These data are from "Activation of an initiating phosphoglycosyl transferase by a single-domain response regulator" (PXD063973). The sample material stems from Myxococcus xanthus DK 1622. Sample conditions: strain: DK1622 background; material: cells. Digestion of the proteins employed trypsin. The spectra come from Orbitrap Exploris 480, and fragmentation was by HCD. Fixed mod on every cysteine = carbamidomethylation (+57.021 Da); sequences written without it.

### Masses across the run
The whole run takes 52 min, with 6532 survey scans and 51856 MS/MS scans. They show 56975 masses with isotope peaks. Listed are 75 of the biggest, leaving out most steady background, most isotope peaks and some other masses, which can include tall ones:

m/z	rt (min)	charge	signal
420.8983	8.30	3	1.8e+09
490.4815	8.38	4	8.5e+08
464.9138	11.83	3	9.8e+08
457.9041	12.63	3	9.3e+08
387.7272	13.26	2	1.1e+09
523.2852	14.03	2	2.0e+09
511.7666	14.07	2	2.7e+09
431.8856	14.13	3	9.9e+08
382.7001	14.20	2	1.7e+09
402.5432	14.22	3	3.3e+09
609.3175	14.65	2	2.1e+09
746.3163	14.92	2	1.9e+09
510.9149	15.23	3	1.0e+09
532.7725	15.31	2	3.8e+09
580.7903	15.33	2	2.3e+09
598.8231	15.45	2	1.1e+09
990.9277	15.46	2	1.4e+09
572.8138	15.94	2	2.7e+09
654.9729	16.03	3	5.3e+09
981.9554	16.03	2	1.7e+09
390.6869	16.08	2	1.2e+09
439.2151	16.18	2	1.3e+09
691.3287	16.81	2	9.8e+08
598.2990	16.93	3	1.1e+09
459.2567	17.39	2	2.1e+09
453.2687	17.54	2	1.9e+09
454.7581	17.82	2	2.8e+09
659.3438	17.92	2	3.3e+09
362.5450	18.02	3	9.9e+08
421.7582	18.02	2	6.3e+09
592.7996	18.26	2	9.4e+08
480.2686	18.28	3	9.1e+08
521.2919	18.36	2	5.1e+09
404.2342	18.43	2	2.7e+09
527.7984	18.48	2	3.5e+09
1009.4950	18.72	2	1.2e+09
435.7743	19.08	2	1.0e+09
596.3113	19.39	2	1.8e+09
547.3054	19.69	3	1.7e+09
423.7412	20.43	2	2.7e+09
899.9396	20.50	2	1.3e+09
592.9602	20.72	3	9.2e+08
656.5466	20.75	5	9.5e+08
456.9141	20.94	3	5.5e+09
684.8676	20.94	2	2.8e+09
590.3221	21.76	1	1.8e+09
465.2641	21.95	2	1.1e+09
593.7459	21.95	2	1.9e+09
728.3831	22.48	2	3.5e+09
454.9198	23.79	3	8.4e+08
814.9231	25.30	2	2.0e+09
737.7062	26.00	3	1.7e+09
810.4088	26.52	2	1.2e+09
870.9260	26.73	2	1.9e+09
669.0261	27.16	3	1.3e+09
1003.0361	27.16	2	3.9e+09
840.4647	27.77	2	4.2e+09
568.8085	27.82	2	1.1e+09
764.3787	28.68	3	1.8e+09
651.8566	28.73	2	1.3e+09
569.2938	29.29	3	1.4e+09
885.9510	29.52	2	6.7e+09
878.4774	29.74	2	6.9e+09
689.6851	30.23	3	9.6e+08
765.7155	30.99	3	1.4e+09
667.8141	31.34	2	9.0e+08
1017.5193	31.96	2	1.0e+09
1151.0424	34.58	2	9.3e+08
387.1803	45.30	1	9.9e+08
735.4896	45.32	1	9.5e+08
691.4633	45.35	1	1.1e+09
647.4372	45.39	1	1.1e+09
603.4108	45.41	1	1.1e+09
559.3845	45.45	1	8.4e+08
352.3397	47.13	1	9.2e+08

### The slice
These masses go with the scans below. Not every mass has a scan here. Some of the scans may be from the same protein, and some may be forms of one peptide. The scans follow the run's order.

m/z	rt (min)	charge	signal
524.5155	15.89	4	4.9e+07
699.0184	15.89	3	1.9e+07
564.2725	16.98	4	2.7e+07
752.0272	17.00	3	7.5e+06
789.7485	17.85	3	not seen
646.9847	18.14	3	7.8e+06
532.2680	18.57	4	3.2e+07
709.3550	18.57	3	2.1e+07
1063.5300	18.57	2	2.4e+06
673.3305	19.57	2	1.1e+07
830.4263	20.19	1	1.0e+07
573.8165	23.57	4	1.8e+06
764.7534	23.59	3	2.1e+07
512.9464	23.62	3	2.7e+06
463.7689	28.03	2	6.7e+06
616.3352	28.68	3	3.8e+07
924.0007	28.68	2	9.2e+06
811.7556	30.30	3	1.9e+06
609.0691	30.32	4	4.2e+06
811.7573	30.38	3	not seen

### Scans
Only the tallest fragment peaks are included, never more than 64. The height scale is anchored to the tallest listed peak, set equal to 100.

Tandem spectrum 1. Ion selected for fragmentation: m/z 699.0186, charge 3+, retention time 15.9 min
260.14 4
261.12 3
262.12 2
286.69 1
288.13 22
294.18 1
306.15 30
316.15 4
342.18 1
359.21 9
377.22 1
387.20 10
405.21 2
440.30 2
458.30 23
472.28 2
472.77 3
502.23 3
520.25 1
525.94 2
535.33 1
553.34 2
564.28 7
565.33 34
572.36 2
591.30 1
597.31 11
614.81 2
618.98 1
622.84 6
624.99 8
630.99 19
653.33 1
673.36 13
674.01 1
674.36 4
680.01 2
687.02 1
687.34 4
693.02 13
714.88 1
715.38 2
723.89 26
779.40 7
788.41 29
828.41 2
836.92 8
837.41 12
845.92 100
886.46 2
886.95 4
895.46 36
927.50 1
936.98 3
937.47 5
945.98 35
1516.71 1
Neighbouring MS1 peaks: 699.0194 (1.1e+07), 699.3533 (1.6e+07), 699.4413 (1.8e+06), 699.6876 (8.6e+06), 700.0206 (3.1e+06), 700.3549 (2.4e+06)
Best hit: GFTVDETTDGKGSVEQIRR
Match confidence: 99%
From: Response regulator FrzS (frzS, Q1D4U9)
Ions assigned: 286.69 -> y4++; 288.13 -> b3-H2O; 306.15 -> b3; 316.15 -> TVD internal; 377.22 -> a4; 387.20 -> b4-H2O; 405.21 -> b4; 472.77 -> y8++; 502.23 -> b5-H2O; 565.33 -> y10++; 572.36 -> y4; 597.31 -> y16+++; 622.84 -> y11++; 630.99 -> y17+++; 673.36 -> y12++; 680.01 -> y18+++; 693.02 -> precursor-H2O+++; 714.88 -> y13-H2O++; 715.38 -> y13-H2O++ 13C; 723.89 -> y13++; 779.40 -> y14-H2O++; 788.41 -> y14++; 836.92 -> y15-H2O++; 837.41 -> y15-NH3++; 845.92 -> y15++; 886.46 -> y16-H2O++; 886.95 -> y16-NH3++; 895.46 -> y16++; 927.50 -> y8-NH3; 936.98 -> y17-H2O++; 937.47 -> y17-NH3++; 945.98 -> y17++

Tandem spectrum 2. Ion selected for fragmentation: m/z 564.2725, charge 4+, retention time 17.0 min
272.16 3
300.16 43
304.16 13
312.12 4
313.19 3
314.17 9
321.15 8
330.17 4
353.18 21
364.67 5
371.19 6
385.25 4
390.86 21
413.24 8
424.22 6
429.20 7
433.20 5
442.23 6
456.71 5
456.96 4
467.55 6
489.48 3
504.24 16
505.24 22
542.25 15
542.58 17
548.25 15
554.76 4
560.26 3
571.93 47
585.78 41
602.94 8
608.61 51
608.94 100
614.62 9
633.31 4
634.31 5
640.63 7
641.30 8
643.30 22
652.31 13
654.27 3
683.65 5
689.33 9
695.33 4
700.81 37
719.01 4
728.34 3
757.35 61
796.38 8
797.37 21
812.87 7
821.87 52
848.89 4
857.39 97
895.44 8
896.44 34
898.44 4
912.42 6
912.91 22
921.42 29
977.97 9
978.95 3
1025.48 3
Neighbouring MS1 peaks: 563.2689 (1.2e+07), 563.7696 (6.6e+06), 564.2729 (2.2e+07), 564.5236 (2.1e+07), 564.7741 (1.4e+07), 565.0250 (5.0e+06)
Best hit: VAELQAELDDSRGAASHAEER
Match confidence: 99%
From: Response regulator FrzS (frzS, Q1D4U9)
Ions assigned: 272.16 -> a3; 300.16 -> b3; 304.16 -> y2; 313.19 -> LQA internal; 314.17 -> AEL internal; 321.15 -> y5++; 353.18 -> ELQ-H2O internal; 364.67 -> y6++; 371.19 -> ELQ internal; 385.25 -> a4; 390.86 -> y11+++; 413.24 -> b4; 429.20 -> y12+++; 433.20 -> y3; 442.23 -> AELQ internal; 467.55 -> y13+++; 489.48 -> y18++++; 504.24 -> y4; 505.24 -> y14+++; 548.25 -> y15+++; 571.93 -> y16+++; 585.78 -> y11++; 614.62 -> y17+++; 641.30 -> y5; 643.30 -> y12++; 652.31 -> y18+++; 695.33 -> y19+++; 700.81 -> y13++; 719.01 -> y20+++; 728.34 -> y6; 757.35 -> y14++; 812.87 -> y15-H2O++; 821.87 -> y15++; 848.89 -> y16-NH3++; 857.39 -> y16++; 912.42 -> y17-H2O++; 912.91 -> y17-NH3++; 921.42 -> y17++; 977.97 -> y18++
Another precursor seems to contribute: TEVYEDLEK, charge 2, m/z 563.27; its peaks: 330.17 -> b3; 633.31 -> y5; 796.38 -> y6; 895.44 -> y7

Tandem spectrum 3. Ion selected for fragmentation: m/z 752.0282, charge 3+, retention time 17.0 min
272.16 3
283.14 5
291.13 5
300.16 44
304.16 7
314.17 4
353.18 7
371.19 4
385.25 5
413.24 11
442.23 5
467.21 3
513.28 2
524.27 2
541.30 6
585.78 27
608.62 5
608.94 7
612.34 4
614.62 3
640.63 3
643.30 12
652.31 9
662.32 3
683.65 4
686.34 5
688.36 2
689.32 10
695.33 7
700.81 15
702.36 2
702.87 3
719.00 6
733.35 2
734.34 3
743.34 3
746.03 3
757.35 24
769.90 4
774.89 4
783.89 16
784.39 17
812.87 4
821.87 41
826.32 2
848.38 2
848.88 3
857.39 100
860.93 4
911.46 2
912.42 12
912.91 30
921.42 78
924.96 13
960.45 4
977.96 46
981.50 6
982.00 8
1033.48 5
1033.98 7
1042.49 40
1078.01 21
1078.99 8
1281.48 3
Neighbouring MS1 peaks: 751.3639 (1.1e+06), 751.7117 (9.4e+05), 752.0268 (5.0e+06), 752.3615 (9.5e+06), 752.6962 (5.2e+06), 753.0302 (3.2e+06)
The same neutral mass as scan 2, in a different charge state and at about the same time. Recurring here: scan 2's y14++, y15++, y16++, y17++, y18++, y18+++, y19+++ and y20+++.
Best hit: VAELQAELDDSRGAASHAEER
Match confidence: 99%
From: Response regulator FrzS (frzS, Q1D4U9)
Ions assigned: 272.16 -> a3; 300.16 -> b3; 304.16 -> y2; 314.17 -> AEL internal; 353.18 -> ELQ-H2O internal; 371.19 -> ELQ internal; 385.25 -> a4; 413.24 -> b4; 442.23 -> AELQ internal; 524.27 -> b5-NH3; 541.30 -> b5; 585.78 -> y11++; 612.34 -> b6; 643.30 -> y12++; 652.31 -> y18+++; 695.33 -> y19+++; 700.81 -> y13++; 719.00 -> y20+++; 746.03 -> precursor-H2O+++; 757.35 -> y14++; 812.87 -> y15-H2O++; 821.87 -> y15++; 848.38 -> y16-H2O++; 848.88 -> y16-NH3++; 857.39 -> y16++; 912.42 -> y17-H2O++; 912.91 -> y17-NH3++; 921.42 -> y17++; 977.96 -> y18++; 1033.48 -> y19-H2O++; 1033.98 -> y19-NH3++; 1042.49 -> y19++; 1078.01 -> y20++

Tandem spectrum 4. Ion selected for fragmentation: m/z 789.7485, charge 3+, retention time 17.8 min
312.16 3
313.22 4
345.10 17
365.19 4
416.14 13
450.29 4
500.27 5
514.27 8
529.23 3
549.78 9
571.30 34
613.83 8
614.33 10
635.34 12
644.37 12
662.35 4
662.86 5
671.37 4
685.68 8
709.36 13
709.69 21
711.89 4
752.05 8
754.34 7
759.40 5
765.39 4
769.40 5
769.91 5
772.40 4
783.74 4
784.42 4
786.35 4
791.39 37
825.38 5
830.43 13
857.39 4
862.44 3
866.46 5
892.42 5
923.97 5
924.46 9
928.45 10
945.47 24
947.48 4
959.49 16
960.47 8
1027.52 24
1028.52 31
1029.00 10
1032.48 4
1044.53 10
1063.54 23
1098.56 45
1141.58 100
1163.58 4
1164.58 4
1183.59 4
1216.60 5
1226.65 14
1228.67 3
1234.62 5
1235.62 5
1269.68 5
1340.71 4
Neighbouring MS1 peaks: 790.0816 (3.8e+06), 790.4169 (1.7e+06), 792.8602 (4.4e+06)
Best hit: LKAHADEYVAKPVDADQLVER
Match confidence: 99%
From: Response regulator FrzS (frzS, Q1D4U9)
Ions assigned: 312.16 -> PVD internal; 313.22 -> b3; 450.29 -> b4; 514.27 -> b9++; 549.78 -> b10++; 571.30 -> y10++; 613.83 -> b11++; 614.33 -> b11++ 13C; 635.34 -> y11++; 644.37 -> y5; 662.35 -> b12++; 662.86 -> b12++ 13C; 685.68 -> y18+++; 709.36 -> y19+++; 709.69 -> y19+++ 13C; 711.89 -> b13++; 752.05 -> y20+++; 759.40 -> y6; 765.39 -> b7; 769.40 -> b14++; 769.91 -> b14++ 13C; 783.74 -> precursor-H2O+++; 830.43 -> y7; 862.44 -> b16++; 866.46 -> y15++; 923.97 -> y16++; 924.46 -> y16++ 13C; 928.45 -> b8; 945.47 -> y8; 959.49 -> y17++; 1027.52 -> b9; 1028.52 -> b9 13C; 1044.53 -> y9; 1063.54 -> y19++; 1098.56 -> b10; 1141.58 -> y10; 1226.65 -> b11; 1269.68 -> y11; 1340.71 -> y12

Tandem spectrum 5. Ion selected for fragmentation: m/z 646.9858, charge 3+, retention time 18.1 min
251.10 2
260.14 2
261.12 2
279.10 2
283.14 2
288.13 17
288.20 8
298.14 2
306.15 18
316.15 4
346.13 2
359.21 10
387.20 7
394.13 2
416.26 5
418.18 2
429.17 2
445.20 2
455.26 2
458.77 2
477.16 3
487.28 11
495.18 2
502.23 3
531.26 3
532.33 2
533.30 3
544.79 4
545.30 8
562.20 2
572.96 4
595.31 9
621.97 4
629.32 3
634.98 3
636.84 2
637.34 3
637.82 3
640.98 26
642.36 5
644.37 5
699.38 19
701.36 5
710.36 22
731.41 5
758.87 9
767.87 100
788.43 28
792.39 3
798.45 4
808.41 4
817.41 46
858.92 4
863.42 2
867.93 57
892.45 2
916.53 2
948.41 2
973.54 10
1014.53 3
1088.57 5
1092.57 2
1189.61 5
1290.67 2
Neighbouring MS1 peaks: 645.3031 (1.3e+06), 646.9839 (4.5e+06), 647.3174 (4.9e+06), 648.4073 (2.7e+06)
Against scan 1, the neutral mass is about 156.10 Da lighter. Shared peaks include that scan's b3. Moved by the same mass, divided by the ion's charge: scan 1's y4 to 416.26 (y3 here), y10++ to 487.28 (y9++ here), y11++ to 544.79 (y10++ here), y12++ to 595.31 (y11++ here), y14++ to 710.36 (y13++ here).
Best hit: GFTVDETTDGKGSVEQIR
Match confidence: 99%
From: Response regulator FrzS (frzS, Q1D4U9)
Ions assigned: 288.13 -> b3-H2O; 288.20 -> y2; 298.14 -> TVD-H2O internal; 306.15 -> b3; 316.15 -> TVD internal; 346.13 -> DET internal; 387.20 -> b4-H2O; 416.26 -> y3; 458.77 -> y8++; 487.28 -> y9++; 502.23 -> b5-H2O; 544.79 -> y10++; 545.30 -> y4; 595.31 -> y11++; 636.84 -> y12-H2O++; 640.98 -> precursor-H2O+++; 644.37 -> y5; 701.36 -> y13-H2O++; 710.36 -> y13++; 731.41 -> y6; 758.87 -> y14-H2O++; 767.87 -> y14++; 788.43 -> y7; 817.41 -> y15++; 858.92 -> y16-H2O++; 867.93 -> y16++; 916.53 -> y8; 948.41 -> b9-H2O; 973.54 -> y9; 1088.57 -> y10; 1189.61 -> y11; 1290.67 -> y12

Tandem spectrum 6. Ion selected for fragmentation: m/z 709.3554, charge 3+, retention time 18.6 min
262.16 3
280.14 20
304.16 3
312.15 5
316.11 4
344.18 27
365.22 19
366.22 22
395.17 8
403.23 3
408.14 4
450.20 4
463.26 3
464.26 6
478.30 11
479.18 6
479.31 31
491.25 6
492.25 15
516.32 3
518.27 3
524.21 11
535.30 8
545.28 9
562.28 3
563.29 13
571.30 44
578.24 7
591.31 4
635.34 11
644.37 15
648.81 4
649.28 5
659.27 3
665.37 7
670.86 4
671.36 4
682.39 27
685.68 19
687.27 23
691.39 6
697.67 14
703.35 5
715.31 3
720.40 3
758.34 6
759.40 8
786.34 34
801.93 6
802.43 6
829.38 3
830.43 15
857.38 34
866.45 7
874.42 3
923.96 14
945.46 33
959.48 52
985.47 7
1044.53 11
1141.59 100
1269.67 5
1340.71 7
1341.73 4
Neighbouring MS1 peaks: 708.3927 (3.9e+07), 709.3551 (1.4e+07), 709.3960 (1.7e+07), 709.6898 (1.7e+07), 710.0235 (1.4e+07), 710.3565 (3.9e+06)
Relative to scan 4, the neutral mass is about 241.18 Da lighter. Shared peaks include scan 4's y10++, y11, y11++, y12, y15++, y16++, y17++ and y18+++. Shifted by that mass: scan 4's b7 to 524.21 (b5 here), b8 to 687.27 (b6 here), b9 to 786.34 (b7 here), b10 to 857.38 (b8 here), b11 to 985.47 (b9 here).
Best hit: AHADEYVAKPVDADQLVER
Match confidence: 99%
From: Response regulator FrzS (frzS, Q1D4U9)
Ions assigned: 280.14 -> b3; 304.16 -> y2; 312.15 -> PVD internal; 316.11 -> ADE internal; 395.17 -> b4; 403.23 -> y3; 408.14 -> DEY internal; 479.18 -> ADEY internal; 516.32 -> y4; 524.21 -> b5; 571.30 -> y10++; 591.31 -> b11++; 635.34 -> y11++; 644.37 -> y5; 648.81 -> b12++; 670.86 -> y12++; 671.36 -> y12++ 13C; 685.68 -> y18+++; 687.27 -> b6; 703.35 -> precursor-H2O+++; 720.40 -> y13++; 759.40 -> y6; 786.34 -> b7; 801.93 -> y14++; 802.43 -> y14++ 13C; 829.38 -> a8; 830.43 -> y7; 857.38 -> b8; 866.45 -> y15++; 923.96 -> y16++; 945.46 -> y8; 959.48 -> y17++; 985.47 -> b9; 1044.53 -> y9; 1141.59 -> y10; 1269.67 -> y11; 1340.71 -> y12

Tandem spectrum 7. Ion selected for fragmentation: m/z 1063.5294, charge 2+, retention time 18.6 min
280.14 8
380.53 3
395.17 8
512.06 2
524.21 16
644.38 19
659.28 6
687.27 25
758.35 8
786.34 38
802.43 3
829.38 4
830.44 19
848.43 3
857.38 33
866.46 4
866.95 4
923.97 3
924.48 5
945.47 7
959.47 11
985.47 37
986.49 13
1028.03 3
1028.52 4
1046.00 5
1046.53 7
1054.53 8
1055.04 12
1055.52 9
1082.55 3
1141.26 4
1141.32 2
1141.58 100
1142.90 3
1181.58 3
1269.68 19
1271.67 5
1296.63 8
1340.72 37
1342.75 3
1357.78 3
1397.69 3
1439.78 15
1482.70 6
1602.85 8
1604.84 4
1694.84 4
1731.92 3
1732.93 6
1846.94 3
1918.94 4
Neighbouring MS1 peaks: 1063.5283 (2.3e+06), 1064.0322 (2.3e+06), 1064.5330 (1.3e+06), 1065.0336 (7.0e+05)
Same neutral mass as scan 6, in a different charge state and at about the same time. Shared peaks include scan 6's y7, y8, y10, y11, y12, y15++, y16++ and y17++.
Best hit: AHADEYVAKPVDADQLVER
Match confidence: 99%
From: Response regulator FrzS (frzS, Q1D4U9)
Ions assigned: 280.14 -> b3; 395.17 -> b4; 524.21 -> b5; 644.38 -> y5; 659.28 -> a6; 687.27 -> b6; 758.35 -> a7; 786.34 -> b7; 829.38 -> a8; 830.44 -> y7; 857.38 -> b8; 866.46 -> y15++; 866.95 -> y15++ 13C; 923.97 -> y16++; 924.48 -> y16++ 13C; 945.47 -> y8; 959.47 -> y17++; 985.47 -> b9; 1054.53 -> precursor-H2O++; 1141.58 -> y10; 1181.58 -> b11; 1269.68 -> y11; 1296.63 -> b12; 1340.72 -> y12; 1439.78 -> y13; 1482.70 -> b14; 1602.85 -> y14; 1846.94 -> y16

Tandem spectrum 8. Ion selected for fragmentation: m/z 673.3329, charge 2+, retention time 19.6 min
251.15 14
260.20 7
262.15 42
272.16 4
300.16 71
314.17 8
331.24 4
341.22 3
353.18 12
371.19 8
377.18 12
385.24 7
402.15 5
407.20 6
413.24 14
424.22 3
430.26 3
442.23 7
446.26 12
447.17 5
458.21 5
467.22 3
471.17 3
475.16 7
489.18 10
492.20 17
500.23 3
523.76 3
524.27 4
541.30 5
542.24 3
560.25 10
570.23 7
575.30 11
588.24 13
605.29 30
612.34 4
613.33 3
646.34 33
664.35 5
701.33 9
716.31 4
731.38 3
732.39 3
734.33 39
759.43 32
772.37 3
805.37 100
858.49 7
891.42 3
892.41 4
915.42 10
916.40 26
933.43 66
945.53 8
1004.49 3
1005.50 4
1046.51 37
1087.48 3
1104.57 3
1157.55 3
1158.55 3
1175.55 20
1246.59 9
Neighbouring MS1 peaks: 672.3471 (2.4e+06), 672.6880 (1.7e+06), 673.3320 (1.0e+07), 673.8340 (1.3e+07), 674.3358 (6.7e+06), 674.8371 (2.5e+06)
Against scan 2, the neutral mass is about 908.41 Da lighter. The peaks in common include scan 2's b3 and b4. Shifted by that mass, divided by the ion's charge: scan 2's y17++ to 467.22 (y8++ here), y18++ to 523.76 (y9++ here).
Best hit: VAELQAELDDSR
Match confidence: 99%
From: Response regulator FrzS (frzS, Q1D4U9)
Ions assigned: 262.15 -> y2; 272.16 -> a3; 300.16 -> b3; 314.17 -> AEL internal; 353.18 -> ELQ-H2O internal; 371.19 -> ELQ internal; 377.18 -> y3; 385.24 -> a4; 413.24 -> b4; 442.23 -> AELQ internal; 458.21 -> y8-H2O++; 467.22 -> y8++; 492.20 -> y4; 523.76 -> y9++; 524.27 -> b5-NH3; 541.30 -> b5; 605.29 -> y5; 612.34 -> b6; 734.33 -> y6; 805.37 -> y7; 915.42 -> y8-H2O; 916.40 -> y8-NH3; 933.43 -> y8; 1046.51 -> y9; 1157.55 -> y10-H2O; 1158.55 -> y10-H2O 13C; 1175.55 -> y10; 1246.59 -> y11

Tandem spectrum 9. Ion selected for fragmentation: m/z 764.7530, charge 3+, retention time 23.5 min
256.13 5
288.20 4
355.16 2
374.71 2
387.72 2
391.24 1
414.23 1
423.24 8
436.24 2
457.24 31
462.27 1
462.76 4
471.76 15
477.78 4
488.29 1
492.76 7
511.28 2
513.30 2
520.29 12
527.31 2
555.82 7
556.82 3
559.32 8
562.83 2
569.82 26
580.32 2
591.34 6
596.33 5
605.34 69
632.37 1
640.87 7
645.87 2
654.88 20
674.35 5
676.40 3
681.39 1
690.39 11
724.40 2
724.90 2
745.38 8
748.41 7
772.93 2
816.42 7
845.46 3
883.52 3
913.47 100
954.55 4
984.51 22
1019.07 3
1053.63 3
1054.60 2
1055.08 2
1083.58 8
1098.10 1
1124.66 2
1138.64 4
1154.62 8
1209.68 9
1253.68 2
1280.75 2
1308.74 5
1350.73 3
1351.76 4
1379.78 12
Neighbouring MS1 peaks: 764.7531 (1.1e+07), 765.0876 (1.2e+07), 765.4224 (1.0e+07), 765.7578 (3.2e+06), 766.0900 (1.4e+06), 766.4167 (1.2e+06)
Best hit: PSAPARPAPPPVAVAPAADAAELR
Match confidence: 99%
From: Response regulator FrzS (frzS, Q1D4U9)
Ions assigned: 256.13 -> b3; 288.20 -> y2; 355.16 -> PAAD internal; 374.71 -> b8++; 391.24 -> PPPV internal; 414.23 -> b9-H2O++; 423.24 -> b9++; 457.24 -> y9++; 462.27 -> PPPVA internal; 462.76 -> b10-H2O++; 471.76 -> b10++; 488.29 -> y4; 492.76 -> y10++; 511.28 -> b11-H2O++; 520.29 -> b11++; 559.32 -> y5; 569.82 -> b12++; 580.32 -> b6; 596.33 -> b13-H2O++; 605.34 -> b13++; 645.87 -> b14-H2O++; 654.88 -> b14++; 674.35 -> y6; 681.39 -> b15-H2O++; 690.39 -> b15++; 724.40 -> y15++; 745.38 -> y7; 748.41 -> b8; 772.93 -> y16++; 816.42 -> y8; 845.46 -> b9; 913.47 -> y9; 984.51 -> y10; 1019.07 -> y21++; 1083.58 -> y11; 1098.10 -> y23++; 1138.64 -> b12; 1154.62 -> y12; 1209.68 -> b13; 1253.68 -> y13; 1280.75 -> a14; 1308.74 -> b14; 1350.73 -> y14; 1379.78 -> b15

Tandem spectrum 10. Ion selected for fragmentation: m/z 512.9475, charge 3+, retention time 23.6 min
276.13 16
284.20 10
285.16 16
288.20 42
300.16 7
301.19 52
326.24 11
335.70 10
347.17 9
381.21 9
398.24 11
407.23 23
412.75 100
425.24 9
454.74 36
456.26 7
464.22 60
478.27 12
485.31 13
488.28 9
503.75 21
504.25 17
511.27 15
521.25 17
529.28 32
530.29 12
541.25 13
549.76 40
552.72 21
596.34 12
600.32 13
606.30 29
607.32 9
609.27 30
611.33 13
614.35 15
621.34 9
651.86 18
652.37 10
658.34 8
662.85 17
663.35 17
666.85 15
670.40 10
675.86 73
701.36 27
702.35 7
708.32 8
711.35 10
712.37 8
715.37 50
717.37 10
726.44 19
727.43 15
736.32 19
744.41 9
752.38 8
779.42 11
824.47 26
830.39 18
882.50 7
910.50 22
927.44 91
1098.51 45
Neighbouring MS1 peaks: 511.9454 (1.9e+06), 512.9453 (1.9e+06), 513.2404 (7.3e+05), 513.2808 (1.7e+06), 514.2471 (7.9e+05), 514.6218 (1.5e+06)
Best hit: IVIIGNPDGFAQHR
Match confidence: 99%
From: Response regulator FrzS (frzS, Q1D4U9)
Ions assigned: 276.13 -> GFA internal; 284.20 -> IIG internal; 285.16 -> IGN internal; 326.24 -> b3; 347.17 -> FAQ internal; 398.24 -> IIGN internal; 464.22 -> y8++; 511.27 -> y4; 521.25 -> y9++; 541.25 -> y10-NH3++; 549.76 -> y10++; 606.30 -> y11++; 658.34 -> y5; 662.85 -> y12++; 663.35 -> y12++ 13C; 712.37 -> y13++; 715.37 -> y6; 830.39 -> y7; 927.44 -> y8; 1098.51 -> y10

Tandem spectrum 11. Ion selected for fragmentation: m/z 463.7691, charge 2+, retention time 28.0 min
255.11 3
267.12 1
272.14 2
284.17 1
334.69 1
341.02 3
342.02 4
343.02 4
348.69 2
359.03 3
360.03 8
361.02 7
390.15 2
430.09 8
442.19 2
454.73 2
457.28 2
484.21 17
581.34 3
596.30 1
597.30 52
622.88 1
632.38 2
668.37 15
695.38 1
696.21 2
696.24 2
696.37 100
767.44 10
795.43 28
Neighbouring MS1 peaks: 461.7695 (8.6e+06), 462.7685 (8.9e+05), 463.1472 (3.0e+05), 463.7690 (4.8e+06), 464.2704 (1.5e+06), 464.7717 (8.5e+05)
Best hit: DRPDLVVL
Match confidence: 95%
From: Response regulator FrzS (frzS, Q1D4U9)
Ions assigned: 255.11 -> b2-NH3; 272.14 -> b2; 348.69 -> b6++; 484.21 -> b4; 597.30 -> b5; 668.37 -> a6; 696.37 -> b6; 767.44 -> a7; 795.43 -> b7

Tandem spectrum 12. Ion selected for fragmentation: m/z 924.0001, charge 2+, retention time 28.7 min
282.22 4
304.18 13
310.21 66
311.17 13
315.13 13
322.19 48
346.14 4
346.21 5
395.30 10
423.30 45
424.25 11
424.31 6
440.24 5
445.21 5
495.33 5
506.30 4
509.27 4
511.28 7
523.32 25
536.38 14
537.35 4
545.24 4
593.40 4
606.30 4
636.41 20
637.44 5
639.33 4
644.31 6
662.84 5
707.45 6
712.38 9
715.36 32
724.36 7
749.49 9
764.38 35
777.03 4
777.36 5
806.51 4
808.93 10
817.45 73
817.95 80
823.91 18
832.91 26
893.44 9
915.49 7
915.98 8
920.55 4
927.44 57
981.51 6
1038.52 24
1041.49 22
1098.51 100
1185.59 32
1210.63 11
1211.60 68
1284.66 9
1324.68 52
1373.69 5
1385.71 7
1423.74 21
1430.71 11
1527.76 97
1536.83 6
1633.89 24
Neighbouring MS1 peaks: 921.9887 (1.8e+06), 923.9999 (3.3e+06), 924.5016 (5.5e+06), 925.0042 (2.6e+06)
Compared with scan 10, the neutral mass is about 310.16 Da heavier. Recurring here: that scan's y4, y6, y8, y10, y11++, y12++ and y13++. Moved by the same mass: scan 10's b3 to 636.41 (b6 here).
Best hit: NVPIVIIGNPDGFAQHR
Match confidence: 99%
From: Response regulator FrzS (frzS, Q1D4U9)
Ions assigned: 310.21 -> VPI internal; 311.17 -> b3; 423.30 -> PIVI internal; 424.25 -> b4; 440.24 -> y3; 495.33 -> a5; 506.30 -> b5-NH3; 511.28 -> y4; 523.32 -> b5; 536.38 -> PIVII internal; 593.40 -> PIVIIG internal; 606.30 -> y11++; 636.41 -> b6; 662.84 -> y12++; 712.38 -> y13++; 715.36 -> y6; 749.49 -> b7; 806.51 -> b8; 808.93 -> y15-NH3++; 817.45 -> y15++; 817.95 -> y15++ 13C; 915.49 -> precursor-NH3++; 920.55 -> b9; 927.44 -> y8; 1041.49 -> y9; 1098.51 -> y10; 1211.60 -> y11; 1324.68 -> y12; 1423.74 -> y13; 1536.83 -> y14; 1633.89 -> y15

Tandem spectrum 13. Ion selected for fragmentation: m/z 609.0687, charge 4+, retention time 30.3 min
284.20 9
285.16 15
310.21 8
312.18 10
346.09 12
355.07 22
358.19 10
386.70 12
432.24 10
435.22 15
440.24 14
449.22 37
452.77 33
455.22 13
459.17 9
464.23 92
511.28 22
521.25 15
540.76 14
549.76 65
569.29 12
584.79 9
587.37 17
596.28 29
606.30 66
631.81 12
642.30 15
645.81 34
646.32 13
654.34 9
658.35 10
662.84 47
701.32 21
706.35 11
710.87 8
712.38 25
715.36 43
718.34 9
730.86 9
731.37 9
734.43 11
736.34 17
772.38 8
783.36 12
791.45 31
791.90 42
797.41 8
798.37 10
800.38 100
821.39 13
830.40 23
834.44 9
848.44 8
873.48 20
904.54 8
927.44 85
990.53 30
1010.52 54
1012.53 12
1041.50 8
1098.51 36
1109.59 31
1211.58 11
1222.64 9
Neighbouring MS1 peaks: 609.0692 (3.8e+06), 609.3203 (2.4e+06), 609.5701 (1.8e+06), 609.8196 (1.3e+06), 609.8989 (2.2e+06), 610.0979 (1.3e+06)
Relative to scan 12, this peptide measures about 586.26 Da heavier. Shared peaks include scan 12's y6, y8, y9, y10, y11, y11++, y12++ and y13++. Moved by the same mass: that scan's b4 to 1010.52 (b9 here), b5 to 1109.59 (b10 here).
Best hit: DDDLKNVPIVIIGNPDGFAQHR
Match confidence: 99%
From: Response regulator FrzS (frzS, Q1D4U9)
Ions assigned: 284.20 -> IIG internal; 285.16 -> IGN internal; 310.21 -> VPI internal; 312.18 -> y2; 346.09 -> b3; 358.19 -> y6++; 440.24 -> y3; 449.22 -> b8++; 455.22 -> y8-H2O++; 459.17 -> b4; 464.23 -> y8++; 511.28 -> y4; 521.25 -> y9++; 540.76 -> y10-H2O++; 549.76 -> y10++; 606.30 -> y11++; 654.34 -> y12-NH3++; 658.35 -> y5; 662.84 -> y12++; 701.32 -> b6; 712.38 -> y13++; 715.36 -> y6; 772.38 -> a7; 800.38 -> b7; 830.40 -> y7; 927.44 -> y8; 1010.52 -> b9; 1041.50 -> y9; 1098.51 -> y10; 1109.59 -> b10; 1211.58 -> y11

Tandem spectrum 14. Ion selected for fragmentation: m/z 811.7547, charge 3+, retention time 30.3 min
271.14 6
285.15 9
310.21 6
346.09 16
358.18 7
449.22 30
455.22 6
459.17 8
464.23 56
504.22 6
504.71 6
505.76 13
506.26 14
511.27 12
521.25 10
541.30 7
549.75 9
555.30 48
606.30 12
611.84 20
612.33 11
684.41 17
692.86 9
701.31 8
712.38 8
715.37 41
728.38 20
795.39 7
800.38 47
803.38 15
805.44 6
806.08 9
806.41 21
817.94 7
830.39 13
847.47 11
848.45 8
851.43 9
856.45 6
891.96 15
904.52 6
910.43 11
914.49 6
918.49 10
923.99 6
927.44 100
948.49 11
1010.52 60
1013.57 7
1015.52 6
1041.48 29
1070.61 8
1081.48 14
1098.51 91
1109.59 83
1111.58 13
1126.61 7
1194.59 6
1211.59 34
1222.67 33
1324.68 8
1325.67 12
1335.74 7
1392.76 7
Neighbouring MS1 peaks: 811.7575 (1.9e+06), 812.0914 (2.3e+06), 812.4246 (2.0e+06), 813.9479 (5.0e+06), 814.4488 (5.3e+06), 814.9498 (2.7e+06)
The same neutral mass as scan 13, at another charge and at about the same time. Recurring here: that scan's y8++, y9, y9++, y10, y10++, y11, y11++ and y13++.
Best hit: DDDLKNVPIVIIGNPDGFAQHR
Match confidence: 99%
From: Response regulator FrzS (frzS, Q1D4U9)
Ions assigned: 285.15 -> IGN internal; 310.21 -> VPI internal; 346.09 -> b3; 358.18 -> y6++; 449.22 -> b8++; 455.22 -> y8-H2O++; 459.17 -> b4; 464.23 -> y8++; 505.76 -> b9++; 506.26 -> b9++ 13C; 511.27 -> y4; 521.25 -> y9++; 549.75 -> y10++; 555.30 -> b10++; 606.30 -> y11++; 611.84 -> b11++; 701.31 -> b6; 712.38 -> y13++; 715.37 -> y6; 800.38 -> b7; 806.08 -> precursor-NH3+++; 806.41 -> precursor-NH3+++ 13C; 830.39 -> y7; 851.43 -> b16-NH3++; 910.43 -> y8-NH3; 923.99 -> y17++; 927.44 -> y8; 1010.52 -> b9; 1041.48 -> y9; 1081.48 -> y10-NH3; 1098.51 -> y10; 1109.59 -> b10; 1194.59 -> y11-NH3; 1211.59 -> y11; 1222.67 -> b11; 1324.68 -> y12; 1325.67 -> y12 13C; 1335.74 -> b12; 1392.76 -> b13

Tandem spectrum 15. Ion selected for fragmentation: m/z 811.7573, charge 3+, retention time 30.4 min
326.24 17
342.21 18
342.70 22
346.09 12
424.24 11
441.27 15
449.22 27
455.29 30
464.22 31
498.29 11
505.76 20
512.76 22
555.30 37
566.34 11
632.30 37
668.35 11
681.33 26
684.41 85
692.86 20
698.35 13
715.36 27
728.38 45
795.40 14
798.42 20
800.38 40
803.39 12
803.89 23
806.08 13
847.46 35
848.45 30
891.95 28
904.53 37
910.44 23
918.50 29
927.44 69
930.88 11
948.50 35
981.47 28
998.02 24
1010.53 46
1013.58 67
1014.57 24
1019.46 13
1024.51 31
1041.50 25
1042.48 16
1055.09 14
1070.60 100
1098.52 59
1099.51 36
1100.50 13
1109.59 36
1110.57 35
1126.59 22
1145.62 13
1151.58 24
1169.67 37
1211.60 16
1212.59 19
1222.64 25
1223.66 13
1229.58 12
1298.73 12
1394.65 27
The same neutral mass as scan 13, in a different charge state and at about the same time. Shared peaks include scan 13's b9, b10, y6, y8, y8++, y9, y10 and y11.
Best hit: DDDLKNVPIVIIGNPDGFAQHR
Match confidence: 90%
From: Response regulator FrzS (frzS, Q1D4U9)
Ions assigned: 346.09 -> b3; 449.22 -> b8++; 464.22 -> y8++; 505.76 -> b9++; 555.30 -> b10++; 698.35 -> y6-NH3; 715.36 -> y6; 800.38 -> b7; 806.08 -> precursor-NH3+++; 927.44 -> y8; 1010.53 -> b9; 1041.50 -> y9; 1098.52 -> y10; 1109.59 -> b10; 1211.60 -> y11
Another precursor seems to contribute: VLLEVGPAQSLTAVAR, charge 2, m/z 812.48; its peaks: 326.24 -> b3; 455.29 -> b4; 1013.58 -> y10; 1070.60 -> y11; 1169.67 -> y12

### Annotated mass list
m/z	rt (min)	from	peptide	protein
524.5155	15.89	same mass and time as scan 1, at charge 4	GFTVDETTDGKGSVEQIRR	frzS
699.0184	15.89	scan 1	GFTVDETTDGKGSVEQIRR	frzS
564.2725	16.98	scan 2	VAELQAELDDSRGAASHAEER	frzS
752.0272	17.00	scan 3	VAELQAELDDSRGAASHAEER	frzS
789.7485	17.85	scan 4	LKAHADEYVAKPVDADQLVER	frzS
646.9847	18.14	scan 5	GFTVDETTDGKGSVEQIR	frzS
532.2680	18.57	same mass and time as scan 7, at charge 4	AHADEYVAKPVDADQLVER	frzS
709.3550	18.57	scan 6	AHADEYVAKPVDADQLVER	frzS
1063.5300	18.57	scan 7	AHADEYVAKPVDADQLVER	frzS
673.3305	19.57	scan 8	VAELQAELDDSR	frzS
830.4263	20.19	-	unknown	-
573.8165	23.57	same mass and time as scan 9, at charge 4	PSAPARPAPPPVAVAPAADAAELR	frzS
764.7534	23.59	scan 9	PSAPARPAPPPVAVAPAADAAELR	frzS
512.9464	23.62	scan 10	IVIIGNPDGFAQHR	frzS
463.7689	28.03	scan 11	DRPDLVVL	frzS
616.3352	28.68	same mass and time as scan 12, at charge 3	NVPIVIIGNPDGFAQHR	frzS
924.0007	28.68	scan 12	NVPIVIIGNPDGFAQHR	frzS
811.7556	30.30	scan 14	DDDLKNVPIVIIGNPDGFAQHR	frzS
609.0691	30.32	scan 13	DDDLKNVPIVIIGNPDGFAQHR	frzS
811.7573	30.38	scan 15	DDDLKNVPIVIIGNPDGFAQHR	frzS

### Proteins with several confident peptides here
- Scans 1, 2, 3, 4, 5, 6, 7, 8, 9, 10, 11, 12, 13, 14 and 15: 11 peptides of Response regulator FrzS (frzS, Q1D4U9). These scans cover residues 26-52, 72-93, 95-115, 261-284 and 290-310 of its 562 residues.